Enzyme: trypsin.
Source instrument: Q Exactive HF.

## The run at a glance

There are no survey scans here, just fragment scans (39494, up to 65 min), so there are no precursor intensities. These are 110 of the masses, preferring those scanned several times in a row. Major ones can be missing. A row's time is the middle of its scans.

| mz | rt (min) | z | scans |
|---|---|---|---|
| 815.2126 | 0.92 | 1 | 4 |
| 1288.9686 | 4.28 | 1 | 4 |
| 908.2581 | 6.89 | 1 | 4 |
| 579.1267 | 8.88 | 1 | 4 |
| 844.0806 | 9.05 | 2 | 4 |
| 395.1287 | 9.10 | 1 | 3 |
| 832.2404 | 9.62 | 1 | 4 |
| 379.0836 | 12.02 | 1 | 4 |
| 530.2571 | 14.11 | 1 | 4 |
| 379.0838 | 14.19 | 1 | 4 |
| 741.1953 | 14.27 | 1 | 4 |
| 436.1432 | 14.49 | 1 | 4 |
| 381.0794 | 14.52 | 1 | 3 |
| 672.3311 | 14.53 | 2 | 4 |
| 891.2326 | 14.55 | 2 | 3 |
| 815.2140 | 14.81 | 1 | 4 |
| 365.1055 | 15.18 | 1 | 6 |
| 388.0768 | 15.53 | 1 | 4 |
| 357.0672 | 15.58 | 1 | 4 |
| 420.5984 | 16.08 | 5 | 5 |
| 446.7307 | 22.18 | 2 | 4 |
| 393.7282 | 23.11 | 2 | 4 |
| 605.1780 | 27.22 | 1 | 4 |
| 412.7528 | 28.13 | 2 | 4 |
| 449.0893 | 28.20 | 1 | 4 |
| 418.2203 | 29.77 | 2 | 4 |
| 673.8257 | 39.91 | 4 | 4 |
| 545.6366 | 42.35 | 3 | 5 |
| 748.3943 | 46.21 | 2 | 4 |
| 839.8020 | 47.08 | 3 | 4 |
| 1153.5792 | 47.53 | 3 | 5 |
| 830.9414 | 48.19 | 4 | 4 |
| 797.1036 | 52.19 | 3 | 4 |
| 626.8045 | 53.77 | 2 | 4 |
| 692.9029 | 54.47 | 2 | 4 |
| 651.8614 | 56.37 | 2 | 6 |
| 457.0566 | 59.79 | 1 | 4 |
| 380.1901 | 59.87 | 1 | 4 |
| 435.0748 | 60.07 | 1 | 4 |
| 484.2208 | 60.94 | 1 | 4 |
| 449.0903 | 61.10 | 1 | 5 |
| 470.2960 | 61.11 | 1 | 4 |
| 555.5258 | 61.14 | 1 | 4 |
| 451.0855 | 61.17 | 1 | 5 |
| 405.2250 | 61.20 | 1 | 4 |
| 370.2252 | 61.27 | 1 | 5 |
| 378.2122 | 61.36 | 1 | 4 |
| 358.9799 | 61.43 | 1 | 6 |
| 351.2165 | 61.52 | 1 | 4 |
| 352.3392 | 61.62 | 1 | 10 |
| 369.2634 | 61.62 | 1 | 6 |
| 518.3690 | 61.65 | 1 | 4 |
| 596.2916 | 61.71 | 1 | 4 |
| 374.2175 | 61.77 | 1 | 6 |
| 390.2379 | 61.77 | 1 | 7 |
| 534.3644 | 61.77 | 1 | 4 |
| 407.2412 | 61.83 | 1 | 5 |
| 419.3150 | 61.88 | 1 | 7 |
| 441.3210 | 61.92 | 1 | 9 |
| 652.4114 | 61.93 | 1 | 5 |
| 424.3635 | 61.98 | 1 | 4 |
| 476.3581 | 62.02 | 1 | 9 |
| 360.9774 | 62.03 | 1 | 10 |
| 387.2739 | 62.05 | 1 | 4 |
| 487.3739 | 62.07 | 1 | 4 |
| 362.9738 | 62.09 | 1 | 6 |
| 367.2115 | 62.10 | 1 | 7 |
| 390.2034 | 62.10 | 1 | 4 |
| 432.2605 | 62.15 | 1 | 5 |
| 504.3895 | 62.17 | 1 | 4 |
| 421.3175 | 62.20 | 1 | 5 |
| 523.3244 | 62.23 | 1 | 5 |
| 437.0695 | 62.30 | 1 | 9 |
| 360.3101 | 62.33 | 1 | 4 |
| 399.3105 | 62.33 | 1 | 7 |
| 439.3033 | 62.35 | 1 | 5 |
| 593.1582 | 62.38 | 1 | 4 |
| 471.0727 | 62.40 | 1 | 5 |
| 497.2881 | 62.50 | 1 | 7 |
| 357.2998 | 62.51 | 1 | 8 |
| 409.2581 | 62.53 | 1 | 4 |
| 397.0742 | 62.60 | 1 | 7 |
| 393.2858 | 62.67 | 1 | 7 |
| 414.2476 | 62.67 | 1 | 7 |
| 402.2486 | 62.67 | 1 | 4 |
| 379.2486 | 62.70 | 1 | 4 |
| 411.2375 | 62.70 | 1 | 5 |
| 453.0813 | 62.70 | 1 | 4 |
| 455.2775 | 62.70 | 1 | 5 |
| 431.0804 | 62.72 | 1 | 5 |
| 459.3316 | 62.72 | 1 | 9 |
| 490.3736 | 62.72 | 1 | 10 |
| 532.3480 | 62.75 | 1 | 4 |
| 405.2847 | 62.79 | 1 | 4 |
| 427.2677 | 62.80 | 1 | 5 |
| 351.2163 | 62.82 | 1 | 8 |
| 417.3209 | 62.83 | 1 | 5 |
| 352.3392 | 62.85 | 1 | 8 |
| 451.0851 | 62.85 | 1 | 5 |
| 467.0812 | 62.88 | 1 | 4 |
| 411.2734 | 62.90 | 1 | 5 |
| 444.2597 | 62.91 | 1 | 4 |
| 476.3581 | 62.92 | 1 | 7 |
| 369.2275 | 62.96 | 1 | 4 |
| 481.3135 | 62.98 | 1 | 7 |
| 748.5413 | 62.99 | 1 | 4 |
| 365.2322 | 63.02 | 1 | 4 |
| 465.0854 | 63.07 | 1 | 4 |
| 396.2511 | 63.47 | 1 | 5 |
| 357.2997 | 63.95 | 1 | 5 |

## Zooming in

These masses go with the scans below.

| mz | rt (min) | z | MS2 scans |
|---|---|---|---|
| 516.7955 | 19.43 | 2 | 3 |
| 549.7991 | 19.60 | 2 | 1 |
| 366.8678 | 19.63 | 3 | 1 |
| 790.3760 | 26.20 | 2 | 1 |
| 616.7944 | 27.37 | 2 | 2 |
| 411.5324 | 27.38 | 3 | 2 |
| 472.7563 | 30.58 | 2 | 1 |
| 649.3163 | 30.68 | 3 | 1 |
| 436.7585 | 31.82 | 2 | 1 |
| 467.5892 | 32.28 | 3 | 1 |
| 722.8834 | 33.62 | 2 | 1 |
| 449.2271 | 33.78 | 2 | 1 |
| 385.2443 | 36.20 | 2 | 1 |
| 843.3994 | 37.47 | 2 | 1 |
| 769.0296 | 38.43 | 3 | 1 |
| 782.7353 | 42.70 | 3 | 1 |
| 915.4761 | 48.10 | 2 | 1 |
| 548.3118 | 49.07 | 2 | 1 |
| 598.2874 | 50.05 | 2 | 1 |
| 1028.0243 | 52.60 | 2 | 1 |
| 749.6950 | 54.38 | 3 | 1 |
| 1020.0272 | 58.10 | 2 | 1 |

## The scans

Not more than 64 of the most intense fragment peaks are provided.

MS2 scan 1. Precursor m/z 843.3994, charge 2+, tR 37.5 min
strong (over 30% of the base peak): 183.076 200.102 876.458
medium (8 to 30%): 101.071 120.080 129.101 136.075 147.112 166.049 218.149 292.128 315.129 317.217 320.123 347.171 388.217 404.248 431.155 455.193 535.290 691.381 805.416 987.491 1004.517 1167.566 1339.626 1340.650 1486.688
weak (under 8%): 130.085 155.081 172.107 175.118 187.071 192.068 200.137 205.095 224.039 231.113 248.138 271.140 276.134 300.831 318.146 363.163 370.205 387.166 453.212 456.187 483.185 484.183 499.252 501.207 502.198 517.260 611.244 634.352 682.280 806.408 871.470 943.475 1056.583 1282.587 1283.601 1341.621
Top candidate: AQFGDYQANGVMSVAK (prob. 99%)
Identified fragments:
200.102,b2+
183.076,b2-NH3+
876.458,y9+
320.123,internal-FGD
535.290,y5+
805.416,y8+
1339.626,y13+
218.149,y2+
404.248,y4+
120.080,imm F
136.075,imm Y
147.112,y1+
691.381,y7+
101.071,imm Q
1004.517,y10+
1167.566,y11+
987.491,y10-NH3+
1486.688,y14+
129.101,y1-H2O+
317.217,y3+
347.171,b3+
292.128,internal-YQ
130.085,y1-NH3+
501.207,b5-H2O+
172.107,a2+
1283.601,y12+ isotope
682.280,b6+
1282.587,y12+
502.198,b5-NH3+
318.146,internal-VMS
483.185,internal-FGDY
387.166,b4-NH3+
276.134,internal-QF
205.095,internal-FG
271.140,internal-NGV
634.352,y6+
248.138,internal-QF-CO
363.163,internal-YQA
200.137,y2-H2O+

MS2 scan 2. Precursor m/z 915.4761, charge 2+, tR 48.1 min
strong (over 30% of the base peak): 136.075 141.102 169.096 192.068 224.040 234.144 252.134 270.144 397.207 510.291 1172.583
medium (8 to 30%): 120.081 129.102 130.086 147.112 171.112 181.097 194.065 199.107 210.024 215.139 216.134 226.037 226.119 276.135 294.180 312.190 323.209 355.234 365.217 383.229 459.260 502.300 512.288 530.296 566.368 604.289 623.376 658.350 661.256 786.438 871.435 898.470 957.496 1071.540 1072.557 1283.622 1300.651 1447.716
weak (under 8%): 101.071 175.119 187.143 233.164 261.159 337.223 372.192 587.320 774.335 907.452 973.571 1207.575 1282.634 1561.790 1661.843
Top candidate: APTLFQTNGNYLLYSK (prob. 99%)
Identified fragments:
270.144,b3+
397.207,y3+
234.144,y2+
1172.583,y10+
252.134,b3-H2O+
510.291,y4+
169.096,b2+
136.075,imm Y
141.102,a2+
1447.716,y12+
383.229,b4+
129.102,y1-H2O+
355.234,a4+
1071.540,y9+
199.107,internal-PT
1300.651,y11+
147.112,y1+
365.217,b4-H2O+
312.190,internal-PTL
294.180,internal-PTL-H2O
1283.622,y11-NH3+
623.376,y5+
181.097,internal-PT-H2O
502.300,a5+
120.081,imm F
216.134,y2-H2O+
957.496,y8+
530.296,b5+
130.086,y1-NH3+
658.350,b6+
171.112,internal-PT-CO
512.288,b5-H2O+
276.135,internal-FQ
786.438,y6+
871.435,y15-NH3++
215.139,internal-TL
459.260,internal-PTLF
187.143,internal-TL-CO
1207.575,b11+
587.320,internal-PTLFQ
101.071,imm Q
261.159,internal-LF
233.164,internal-LF-CO
1282.634,y11-H2O+
1661.843,y14+

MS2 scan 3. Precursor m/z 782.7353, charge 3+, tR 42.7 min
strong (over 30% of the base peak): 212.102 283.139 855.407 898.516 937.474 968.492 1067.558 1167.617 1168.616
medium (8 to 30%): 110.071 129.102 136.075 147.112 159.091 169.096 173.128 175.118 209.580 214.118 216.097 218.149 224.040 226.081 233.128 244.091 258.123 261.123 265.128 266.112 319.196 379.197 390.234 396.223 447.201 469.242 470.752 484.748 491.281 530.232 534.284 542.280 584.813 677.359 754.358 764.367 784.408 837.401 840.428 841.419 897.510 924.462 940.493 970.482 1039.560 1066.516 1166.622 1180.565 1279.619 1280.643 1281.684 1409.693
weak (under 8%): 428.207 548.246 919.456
Top candidate: AWQRPDTIVVNEPYWTATAK (prob. 99%)
Identified fragments:
937.474,y8+
1067.558,b9+
968.492,b8+
855.407,b7+
1180.565,y10+
491.281,y5+
1166.622,b10+
677.359,y6+
159.091,imm W
469.242,y8++
484.748,b8++
940.493,a8+
244.091,internal-NE
840.428,y7+
754.358,b6+
1039.560,a9+
214.118,internal-VN
534.284,b9++
390.234,y4+
319.196,y3+
129.102,y1-H2O+
136.075,imm Y
147.112,y1+
226.081,internal-NE-H2O
837.401,b7-H2O+
1279.619,y11+
261.123,internal-PY
1066.516,y9+
233.128,internal-PY-CO
542.280,b4+
216.097,internal-NE-CO
218.149,y2+
447.201,internal-PYW
258.123,b2+
428.207,b7++
548.246,internal-PYWT
919.456,y8-H2O+

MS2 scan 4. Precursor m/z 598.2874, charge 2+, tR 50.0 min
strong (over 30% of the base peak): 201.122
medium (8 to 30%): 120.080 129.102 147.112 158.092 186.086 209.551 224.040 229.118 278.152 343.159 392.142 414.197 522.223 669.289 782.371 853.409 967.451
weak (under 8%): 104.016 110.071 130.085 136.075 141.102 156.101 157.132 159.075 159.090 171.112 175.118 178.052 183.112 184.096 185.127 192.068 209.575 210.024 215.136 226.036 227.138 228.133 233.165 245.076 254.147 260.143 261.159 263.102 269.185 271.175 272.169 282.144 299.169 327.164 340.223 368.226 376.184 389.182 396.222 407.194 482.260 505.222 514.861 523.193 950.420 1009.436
Top candidate: DINAIFDEMK (prob. 99%)
Identified fragments:
201.122,a2+
669.289,y5+
343.159,b3+
782.371,y6+
278.152,y2+
229.118,b2+
967.451,y8+
129.102,y1-H2O+
120.080,imm F
522.223,y4+
392.142,internal-FDE
147.112,y1+
853.409,y7+
186.086,internal-NA
414.197,b4+
158.092,internal-NA-CO
389.182,y3-H2O+
263.102,internal-FD
407.194,y3+
130.085,y1-NH3+
299.169,internal-INA
185.127,internal-AI
157.132,internal-AI-CO
950.420,y8-NH3+
245.076,internal-DE
376.184,internal-IFD
261.159,internal-IF
228.133,internal-IN
260.143,y2-H2O+
233.165,internal-IF-CO

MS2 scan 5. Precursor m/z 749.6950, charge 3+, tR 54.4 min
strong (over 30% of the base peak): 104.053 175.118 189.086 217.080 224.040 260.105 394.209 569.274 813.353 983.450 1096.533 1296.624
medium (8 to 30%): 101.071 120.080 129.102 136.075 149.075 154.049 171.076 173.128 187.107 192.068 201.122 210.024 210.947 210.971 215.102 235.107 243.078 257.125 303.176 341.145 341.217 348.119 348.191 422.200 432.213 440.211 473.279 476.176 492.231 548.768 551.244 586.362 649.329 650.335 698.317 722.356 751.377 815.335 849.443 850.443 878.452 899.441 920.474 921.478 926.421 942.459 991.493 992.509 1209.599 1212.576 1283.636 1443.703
Top candidate: SEMQQTVFSILGIDEHEQR (prob. 99%)
Identified fragments:
983.450,y8+
217.080,b2+
189.086,a2+
1096.533,y9+
104.053,imm M
813.353,y6+
260.105,internal-MQ
569.274,y4+
175.118,y1+
1296.624,y11+
698.317,y5+
120.080,imm F
1443.703,y12+
722.356,y12++
1209.599,y10+
548.768,y9++
303.176,y2+
173.128,internal-TV-CO
926.421,y7+
201.122,internal-TV
101.071,imm Q
492.231,y8++
348.119,b3+
348.191,internal-TVF
476.176,b4+
341.145,y5-NH3++
432.213,y3+
235.107,internal-FS

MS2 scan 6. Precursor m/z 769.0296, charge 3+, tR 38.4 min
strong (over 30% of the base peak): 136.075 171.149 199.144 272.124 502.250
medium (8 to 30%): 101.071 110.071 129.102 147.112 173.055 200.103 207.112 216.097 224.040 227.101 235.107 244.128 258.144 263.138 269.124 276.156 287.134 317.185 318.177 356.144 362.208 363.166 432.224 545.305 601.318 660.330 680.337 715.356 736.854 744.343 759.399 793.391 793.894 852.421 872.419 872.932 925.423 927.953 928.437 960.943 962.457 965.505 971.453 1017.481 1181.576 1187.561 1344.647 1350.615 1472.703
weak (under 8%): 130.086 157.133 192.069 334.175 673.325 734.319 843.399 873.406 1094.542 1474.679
Top candidate: DGVIASQFHYADNQVDLNGNK (prob. 99%)
Identified fragments:
136.075,imm Y
272.124,b3+
129.102,y1-H2O+
101.071,imm Q
244.128,a3+
660.330,y6+
287.134,internal-ASQ
363.166,internal-SQF
110.071,imm H
269.124,internal-ASQ-H2O
147.112,y1+
173.055,b2+
545.305,y5+
960.943,y17++
318.177,y3+
744.343,y13++
1017.481,y18++
432.224,y4+
1350.615,y12+
1187.561,y11+
925.423,y16++
928.437,b17-H2O++
759.399,y7+
130.086,y1-NH3+
873.406,y15-NH3++

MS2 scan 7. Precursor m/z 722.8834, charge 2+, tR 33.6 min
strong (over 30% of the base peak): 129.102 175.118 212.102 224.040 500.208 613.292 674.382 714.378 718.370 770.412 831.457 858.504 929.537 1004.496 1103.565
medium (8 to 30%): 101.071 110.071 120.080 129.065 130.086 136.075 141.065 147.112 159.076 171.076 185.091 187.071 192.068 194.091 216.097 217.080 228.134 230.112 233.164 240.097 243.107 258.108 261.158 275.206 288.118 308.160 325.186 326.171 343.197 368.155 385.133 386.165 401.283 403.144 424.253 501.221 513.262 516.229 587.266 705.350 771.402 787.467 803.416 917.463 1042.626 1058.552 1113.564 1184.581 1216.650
Top candidate: ADTDLAALEQAAKK (prob. 99%)
Identified fragments:
929.537,y9+
129.102,y1-H2O+
858.504,y8+
674.382,y6+
714.378,precursor-NH3++
787.467,y7+
403.144,b4+
187.071,b2+
147.112,y1+
101.071,imm Q
385.133,b4-H2O+
1042.626,y10+
130.086,y1-NH3+
288.118,b3+
587.266,b6+
159.076,a2+
275.206,y2+
516.229,b5+

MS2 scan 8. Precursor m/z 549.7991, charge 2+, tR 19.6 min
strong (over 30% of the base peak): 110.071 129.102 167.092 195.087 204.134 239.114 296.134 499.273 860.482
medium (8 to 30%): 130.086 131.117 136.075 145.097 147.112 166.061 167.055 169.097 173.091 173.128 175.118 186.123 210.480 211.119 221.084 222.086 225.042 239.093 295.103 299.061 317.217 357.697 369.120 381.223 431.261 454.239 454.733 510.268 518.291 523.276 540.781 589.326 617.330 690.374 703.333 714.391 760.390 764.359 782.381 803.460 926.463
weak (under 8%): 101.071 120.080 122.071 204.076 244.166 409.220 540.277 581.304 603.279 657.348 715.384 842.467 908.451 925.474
Top candidate: THGLTASNLGK (prob. 99%)
Identified fragments:
239.114,b2+
860.482,y9+
195.087,internal-HG
129.102,y1-H2O+
110.071,imm H
204.134,y2+
499.273,y10++
167.092,internal-HG-CO
296.134,b3+
147.112,y1+
690.374,y7+
130.086,y1-NH3+
145.097,internal-TA-CO
211.119,a2+
510.268,b5+
518.291,y5+
782.381,b8+
317.217,y3+
803.460,y8+
173.091,internal-TA
186.123,y2-H2O+
431.261,y4+
589.326,y6+
764.359,b8-H2O+
381.223,a4+
409.220,b4+
581.304,b6+
842.467,y9-H2O+

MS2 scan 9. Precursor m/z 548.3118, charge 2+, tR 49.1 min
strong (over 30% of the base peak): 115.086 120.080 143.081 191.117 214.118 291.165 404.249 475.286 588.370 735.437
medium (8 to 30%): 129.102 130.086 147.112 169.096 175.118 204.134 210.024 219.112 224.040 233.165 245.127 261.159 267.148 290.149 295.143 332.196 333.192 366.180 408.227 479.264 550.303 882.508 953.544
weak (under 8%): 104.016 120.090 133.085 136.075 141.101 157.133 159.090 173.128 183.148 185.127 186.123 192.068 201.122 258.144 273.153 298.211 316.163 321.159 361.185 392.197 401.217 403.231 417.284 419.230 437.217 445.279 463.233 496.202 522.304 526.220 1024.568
Top candidate: AAAFFLAISGK (prob. 99%)
Identified fragments:
143.081,b2+
120.080,imm F
735.437,y7+
291.165,y3+
115.086,a2+
214.118,b3+
588.370,y6+
475.286,y5+
191.117,internal-AF-CO
404.249,y4+
882.508,y8+
332.196,internal-FLA
219.112,internal-AF
953.544,y9+
129.102,y1-H2O+
479.264,internal-AFFL
366.180,internal-AFF
204.134,y2+
261.159,internal-FL
267.148,internal-FF-CO
295.143,internal-FF
408.227,internal-FFL
333.192,a4+
147.112,y1+
290.149,internal-AAF
130.086,y1-NH3+
233.165,internal-FL-CO
173.128,internal-IS-CO
361.185,b4+
437.217,internal-AAFF
185.127,internal-LA
186.123,a3+
258.144,internal-ISG
201.122,internal-IS
298.211,internal-LAI
157.133,internal-LA-CO
273.153,y3-H2O+
445.279,internal-FLAI

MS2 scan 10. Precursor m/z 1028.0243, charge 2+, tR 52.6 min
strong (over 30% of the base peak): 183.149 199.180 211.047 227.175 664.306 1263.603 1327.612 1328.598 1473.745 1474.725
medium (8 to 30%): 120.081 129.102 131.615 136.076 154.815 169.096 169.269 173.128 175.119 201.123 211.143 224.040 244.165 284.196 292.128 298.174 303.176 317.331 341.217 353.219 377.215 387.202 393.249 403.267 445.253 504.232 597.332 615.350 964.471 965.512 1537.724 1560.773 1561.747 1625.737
Top candidate: IIGFSPIPAM[+15.9949]SMVSYAAGAR (prob. 50%) / IIGFSPIPAMSM[+15.9949]VSYAAGAR (prob. 40%)
Too few site-determining ions to place the modification firmly.
Identified fragments for the first candidate:
1263.603,y13-CH4SO+
1327.612,y13+
664.306,y13++
1473.745,y15-CH4SO+
199.180,a2+
227.175,b2+
284.196,b3+
1537.724,y15+
120.081,imm F
615.350,b6+
1560.773,y16-CH4SO+
292.128,internal-GFS
136.076,imm Y
445.253,y5+
175.119,y1+
298.174,internal-SPI
597.332,b6-H2O+
303.176,y3+

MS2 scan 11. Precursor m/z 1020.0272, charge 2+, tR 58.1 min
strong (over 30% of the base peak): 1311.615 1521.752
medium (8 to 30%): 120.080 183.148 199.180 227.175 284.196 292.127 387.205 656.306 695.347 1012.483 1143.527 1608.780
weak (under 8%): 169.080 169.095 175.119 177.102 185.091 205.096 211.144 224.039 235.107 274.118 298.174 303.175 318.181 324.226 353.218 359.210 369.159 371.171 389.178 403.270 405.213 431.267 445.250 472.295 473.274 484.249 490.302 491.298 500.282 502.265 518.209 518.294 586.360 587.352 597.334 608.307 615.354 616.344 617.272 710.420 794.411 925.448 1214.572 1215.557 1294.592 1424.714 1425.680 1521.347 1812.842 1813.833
Top candidate: IIGFSPIPAMSMVSYAAGAR (prob. 99%)
Identified fragments:
1311.615,y13+
1521.752,y15+
199.180,a2+
227.175,b2+
284.196,b3+
1012.483,y10+
183.148,internal-PI-CO
1143.527,y11+
1608.780,y16+
695.347,y7+
656.306,y13++
292.127,internal-GFS
120.080,imm F
403.270,a4+
405.213,internal-IGFS
615.354,b6+
169.095,internal-PA
1424.714,y14+
794.411,y8+
298.174,internal-SPI
1214.572,y12+
211.144,internal-PI
925.448,y9+
185.091,internal-SP
175.119,y1+
445.250,y5+
1813.833,y18+ isotope
587.352,a6+
235.107,internal-FS
303.175,y3+
518.209,internal-PAMSM
274.118,internal-GFS-H2O
318.181,internal-IGF
518.294,b5+
389.178,internal-GFSP
490.302,a5+
710.420,b7-H2O+
1812.842,y18+
205.096,internal-GF
597.334,b6-H2O+
500.282,b5-H2O+
431.267,b4+
1294.592,y13-NH3+
177.102,internal-GF-CO
608.307,y6+

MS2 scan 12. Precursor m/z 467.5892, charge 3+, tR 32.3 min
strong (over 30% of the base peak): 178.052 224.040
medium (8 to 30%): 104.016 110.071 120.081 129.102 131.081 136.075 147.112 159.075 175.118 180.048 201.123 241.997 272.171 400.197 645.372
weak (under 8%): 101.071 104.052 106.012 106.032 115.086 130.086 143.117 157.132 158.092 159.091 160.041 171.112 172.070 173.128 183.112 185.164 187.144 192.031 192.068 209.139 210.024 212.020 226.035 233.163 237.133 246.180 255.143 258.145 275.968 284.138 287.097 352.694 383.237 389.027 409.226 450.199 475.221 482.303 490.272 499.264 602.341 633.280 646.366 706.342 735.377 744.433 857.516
Top candidate: SAVNGDLVYVHVK (prob. 99%)
Identified fragments:
110.071,imm H
129.102,y1-H2O+
131.081,a2+
645.372,y5+
147.112,y1+
136.075,imm Y
159.075,b2+
400.197,internal-YVH
383.237,y3+
130.086,y1-NH3+
499.264,internal-VYVH
744.433,y6+
482.303,y4+
258.145,b3+
287.097,internal-NGD
246.180,y2+
857.516,y7+

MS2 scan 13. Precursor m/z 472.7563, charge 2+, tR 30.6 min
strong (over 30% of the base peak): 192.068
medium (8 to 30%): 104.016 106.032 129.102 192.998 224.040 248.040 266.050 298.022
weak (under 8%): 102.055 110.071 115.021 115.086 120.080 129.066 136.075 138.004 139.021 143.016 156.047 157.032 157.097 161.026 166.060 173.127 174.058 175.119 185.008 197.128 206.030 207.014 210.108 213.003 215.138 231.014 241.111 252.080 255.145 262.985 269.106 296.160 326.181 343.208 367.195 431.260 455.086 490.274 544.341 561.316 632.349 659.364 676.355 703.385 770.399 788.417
Top candidate: unassigned

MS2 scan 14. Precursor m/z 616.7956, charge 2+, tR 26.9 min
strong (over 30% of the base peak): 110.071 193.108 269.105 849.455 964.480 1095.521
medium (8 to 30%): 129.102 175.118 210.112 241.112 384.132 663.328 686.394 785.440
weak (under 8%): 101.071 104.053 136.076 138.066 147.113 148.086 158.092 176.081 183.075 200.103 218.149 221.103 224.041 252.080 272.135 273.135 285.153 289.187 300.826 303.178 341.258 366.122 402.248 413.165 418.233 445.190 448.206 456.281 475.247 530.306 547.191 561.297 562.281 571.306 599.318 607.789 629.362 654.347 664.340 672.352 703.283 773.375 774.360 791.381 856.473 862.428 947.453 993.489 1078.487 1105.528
Top candidate: HMDYGVQLNR (prob. 99%)
Identified fragments:
110.071,imm H
964.480,y8+
1095.521,y9+
849.455,y7+
269.105,b2+
175.118,y1+
686.394,y6+
241.112,a2+
384.132,b3+
366.122,b3-H2O+
101.071,imm Q
530.306,y4+
272.135,y2-NH3+
547.191,b4+
285.153,internal-GVQ
1078.487,y9-NH3+
104.053,imm M
607.789,precursor-H2O++
402.248,y3+
947.453,y8-NH3+
158.092,y1-NH3+
136.076,imm Y
703.283,b6+
Probably mixed in: KLVDDTIAQAQTSGEAAK (3+, m/z 615.99): y1+ 147.113, y2+ 218.149, y3+ 289.187, b4+ 456.281, y5+ 475.247, y6+ 562.281, b5+ 571.306, y7+ 663.328, b6+ 672.352, b7+ 785.440, y8+ 791.381, b8+ 856.473, y9+ 862.428

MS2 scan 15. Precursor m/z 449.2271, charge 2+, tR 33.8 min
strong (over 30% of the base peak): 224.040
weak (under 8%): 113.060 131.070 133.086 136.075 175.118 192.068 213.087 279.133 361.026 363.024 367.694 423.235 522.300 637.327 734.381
Top candidate: YPDVTFR (prob. 90%)
Identified fragments:
136.075,imm Y
637.327,y5+
367.694,y6++
522.300,y4+
734.381,y6+
175.118,y1+
423.235,y3+

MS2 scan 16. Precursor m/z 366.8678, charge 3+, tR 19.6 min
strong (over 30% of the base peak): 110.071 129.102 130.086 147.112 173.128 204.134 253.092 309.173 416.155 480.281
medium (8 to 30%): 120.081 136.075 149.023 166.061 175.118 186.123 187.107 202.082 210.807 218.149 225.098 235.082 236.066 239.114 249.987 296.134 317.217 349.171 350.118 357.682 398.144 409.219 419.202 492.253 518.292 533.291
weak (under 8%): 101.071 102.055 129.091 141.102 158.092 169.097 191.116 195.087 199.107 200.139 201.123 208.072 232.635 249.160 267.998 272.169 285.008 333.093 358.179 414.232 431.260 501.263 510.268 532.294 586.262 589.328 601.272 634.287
The same neutral mass as scan 8, at another charge and at about the same time. Shared peaks include that scan's b4+, b5+, y1+, y2+, y3+, y4+, y5+ and y6+.
Top candidate: THGLTASNLGK (prob. 99%)
Identified fragments:
129.102,y1-H2O+
204.134,y2+
110.071,imm H
130.086,y1-NH3+
147.112,y1+
317.217,y3+
296.134,b3+
239.114,b2+
518.292,y5+
186.123,y2-H2O+
492.253,b5-H2O+
409.219,b4+
187.107,y2-NH3+
431.260,y4+
589.328,y6+
510.268,b5+
414.232,y4-NH3+
501.263,y5-NH3+

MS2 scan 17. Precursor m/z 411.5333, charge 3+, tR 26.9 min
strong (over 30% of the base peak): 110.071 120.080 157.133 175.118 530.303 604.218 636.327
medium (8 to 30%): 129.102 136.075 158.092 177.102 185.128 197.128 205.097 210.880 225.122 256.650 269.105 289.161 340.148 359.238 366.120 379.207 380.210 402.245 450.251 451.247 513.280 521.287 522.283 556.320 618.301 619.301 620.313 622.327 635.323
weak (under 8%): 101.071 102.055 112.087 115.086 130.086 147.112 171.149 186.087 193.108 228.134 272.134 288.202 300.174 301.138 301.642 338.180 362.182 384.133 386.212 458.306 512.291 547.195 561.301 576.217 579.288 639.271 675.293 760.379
The same neutral mass as scan 14, at another charge and at about the same time. The peaks in common include scan 14's b2+, b3+, b4+, y1+, y3+ and y4+.
Top candidate: HMDYGVQLNR (prob. 99%)
Identified fragments:
175.118,y1+
530.303,y4+
110.071,imm H
604.218,b5+
402.245,y3+
158.092,y1-NH3+
136.075,imm Y
513.280,y4-NH3+
366.120,b3-H2O+
269.105,b2+
289.161,y2+
272.134,y2-NH3+
112.087,imm R-NH3
384.133,b3+
101.071,imm Q
547.195,b4+
512.291,y4-H2O+

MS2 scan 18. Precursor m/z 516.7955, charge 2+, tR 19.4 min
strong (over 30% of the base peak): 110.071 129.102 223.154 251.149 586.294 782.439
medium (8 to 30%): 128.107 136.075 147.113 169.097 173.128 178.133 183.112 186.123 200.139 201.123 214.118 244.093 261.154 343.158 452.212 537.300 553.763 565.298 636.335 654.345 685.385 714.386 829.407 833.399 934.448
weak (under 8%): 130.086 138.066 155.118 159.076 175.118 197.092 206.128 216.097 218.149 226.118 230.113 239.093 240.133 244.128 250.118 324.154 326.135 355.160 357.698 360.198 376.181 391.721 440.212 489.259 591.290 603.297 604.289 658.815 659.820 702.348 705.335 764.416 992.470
Top candidate: HLPPEQIAK (prob. 99%)
Identified fragments:
223.154,a2+
782.439,y7+
251.149,b2+
110.071,imm H
129.102,y1-H2O+
200.139,y2-H2O+
201.123,y2-NH3+
685.385,y6+
452.212,internal-PPEQ
565.298,internal-PPEQI
147.113,y1+
636.335,internal-PPEQIA
391.721,y7++
702.348,b6+
355.160,internal-PEQ
324.154,internal-PPE
218.149,y2+
130.086,y1-NH3+

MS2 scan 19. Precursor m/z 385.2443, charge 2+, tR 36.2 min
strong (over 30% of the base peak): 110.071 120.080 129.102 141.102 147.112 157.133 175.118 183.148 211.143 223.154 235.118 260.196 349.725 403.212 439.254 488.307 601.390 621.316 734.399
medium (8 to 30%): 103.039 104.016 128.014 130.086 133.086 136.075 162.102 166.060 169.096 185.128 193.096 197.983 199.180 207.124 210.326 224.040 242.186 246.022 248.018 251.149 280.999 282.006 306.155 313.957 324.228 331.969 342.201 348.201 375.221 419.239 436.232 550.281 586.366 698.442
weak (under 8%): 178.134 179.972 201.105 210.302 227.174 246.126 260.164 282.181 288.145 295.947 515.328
Top candidate: APLLDLK (prob. 40%) / APLIDLK (prob. 40%) / APILDLK (prob. 20%)
The I/L forms fit the peaks equally well.
Identified fragments for the first candidate:
260.196,y2+
601.390,y5+
439.254,internal-PLLD
129.102,y1-H2O+
147.112,y1+
349.725,y6++
141.102,a2+
488.307,y4+
342.201,internal-LLD
169.096,b2+
130.086,y1-NH3+
375.221,y3+
698.442,y6+
242.186,y2-H2O+
324.228,internal-PLL
282.181,b3+
Probably mixed in: LAPHIAFPMR (3+, m/z 384.88): y1+ 175.118, b2+ 185.128, y3+ 403.212, b4+ 419.239, y4+ 550.281, y5+ 621.316, y6+ 734.399

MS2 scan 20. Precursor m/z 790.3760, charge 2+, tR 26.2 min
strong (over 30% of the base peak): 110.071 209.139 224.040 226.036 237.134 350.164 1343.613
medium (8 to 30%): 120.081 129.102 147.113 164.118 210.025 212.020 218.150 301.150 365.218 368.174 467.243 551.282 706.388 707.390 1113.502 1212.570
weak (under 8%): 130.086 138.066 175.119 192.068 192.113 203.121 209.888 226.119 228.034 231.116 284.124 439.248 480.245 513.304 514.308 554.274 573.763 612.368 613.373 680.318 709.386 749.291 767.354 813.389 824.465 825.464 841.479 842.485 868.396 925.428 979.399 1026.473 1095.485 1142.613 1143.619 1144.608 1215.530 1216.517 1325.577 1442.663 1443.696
Top candidate: HVMVSTGTSEADFAK (prob. 99%)
Identified fragments:
209.139,a2+
237.134,b2+
110.071,imm H
350.164,b3-H2O+
1343.613,y13+
1113.502,y11+
368.174,b3+
467.243,b4+
120.081,imm F
129.102,y1-H2O+
365.218,y3+
551.282,y5+
147.113,y1+
1212.570,y12+
218.150,y2+
1026.473,y10+
925.428,y9+
480.245,y4+
1215.530,b12+
439.248,a4+
130.086,y1-NH3+
203.121,internal-VM-CO
767.354,y7+
231.116,internal-VM
554.274,b5+
868.396,y8+
813.389,b8+
680.318,y6+
1095.485,y11-H2O+

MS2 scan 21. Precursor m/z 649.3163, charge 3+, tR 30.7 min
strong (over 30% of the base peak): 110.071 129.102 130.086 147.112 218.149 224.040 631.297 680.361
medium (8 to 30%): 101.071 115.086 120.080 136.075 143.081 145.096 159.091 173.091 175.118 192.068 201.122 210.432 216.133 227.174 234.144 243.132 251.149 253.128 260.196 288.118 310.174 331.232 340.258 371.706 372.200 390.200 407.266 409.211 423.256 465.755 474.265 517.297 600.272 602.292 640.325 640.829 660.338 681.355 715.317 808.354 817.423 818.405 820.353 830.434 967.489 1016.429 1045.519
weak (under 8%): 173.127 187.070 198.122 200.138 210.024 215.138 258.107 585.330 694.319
Top candidate: AASKENNWDLHYGEIAK (prob. 99%)
Identified fragments:
129.102,y1-H2O+
110.071,imm H
147.112,y1+
130.086,y1-NH3+
680.361,y6+
218.149,y2+
115.086,a2+
136.075,imm Y
409.211,y7++
517.297,y5+
159.091,imm W
143.081,b2+
817.423,y7+
465.755,y8++
1045.519,y9+
331.232,y3+
808.354,b14++
1016.429,b9+
201.122,y2-NH3+
715.317,b12++
200.138,y2-H2O+

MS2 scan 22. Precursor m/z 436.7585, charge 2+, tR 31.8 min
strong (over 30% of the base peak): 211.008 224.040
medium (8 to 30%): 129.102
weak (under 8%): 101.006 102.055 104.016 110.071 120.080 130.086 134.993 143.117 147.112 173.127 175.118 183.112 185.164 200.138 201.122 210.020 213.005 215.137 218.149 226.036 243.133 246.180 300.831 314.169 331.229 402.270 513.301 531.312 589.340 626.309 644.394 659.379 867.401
Top candidate: EVLEALAK (prob. 90%)
Identified fragments:
129.102,y1-H2O+
201.122,a2+
531.312,y5+
147.112,y1+
218.149,y2+
402.270,y4+
644.394,y6+
130.086,y1-NH3+
102.055,a1+
331.229,y3+
513.301,y5-H2O+
200.138,y2-H2O+

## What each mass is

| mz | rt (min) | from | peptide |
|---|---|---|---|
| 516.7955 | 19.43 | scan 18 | HLPPEQIAK |
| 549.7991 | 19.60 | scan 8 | THGLTASNLGK |
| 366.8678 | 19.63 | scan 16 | THGLTASNLGK |
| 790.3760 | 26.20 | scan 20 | HVMVSTGTSEADFAK |
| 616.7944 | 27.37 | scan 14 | HMDYGVQLNR |
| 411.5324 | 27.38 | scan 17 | HMDYGVQLNR |
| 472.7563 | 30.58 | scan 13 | unknown |
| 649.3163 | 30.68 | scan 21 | AASKENNWDLHYGEIAK |
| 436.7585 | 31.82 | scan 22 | EVLEALAK |
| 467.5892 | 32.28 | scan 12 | SAVNGDLVYVHVK |
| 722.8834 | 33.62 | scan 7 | ADTDLAALEQAAKK |
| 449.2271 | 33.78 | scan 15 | YPDVTFR |
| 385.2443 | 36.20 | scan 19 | APLLDLK (I or L uncertain) |
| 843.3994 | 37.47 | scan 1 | AQFGDYQANGVMSVAK |
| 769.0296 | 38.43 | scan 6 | DGVIASQFHYADNQVDLNGNK |
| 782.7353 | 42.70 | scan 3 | AWQRPDTIVVNEPYWTATAK |
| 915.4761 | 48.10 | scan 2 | APTLFQTNGNYLLYSK |
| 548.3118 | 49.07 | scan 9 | AAAFFLAISGK |
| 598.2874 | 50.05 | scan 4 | DINAIFDEMK |
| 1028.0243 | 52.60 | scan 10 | IIGFSPIPAM[+15.9949]SMVSYAAGAR (site uncertain) |
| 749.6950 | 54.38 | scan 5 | SEMQQTVFSILGIDEHEQR |
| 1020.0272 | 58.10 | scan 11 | IIGFSPIPAMSMVSYAAGAR |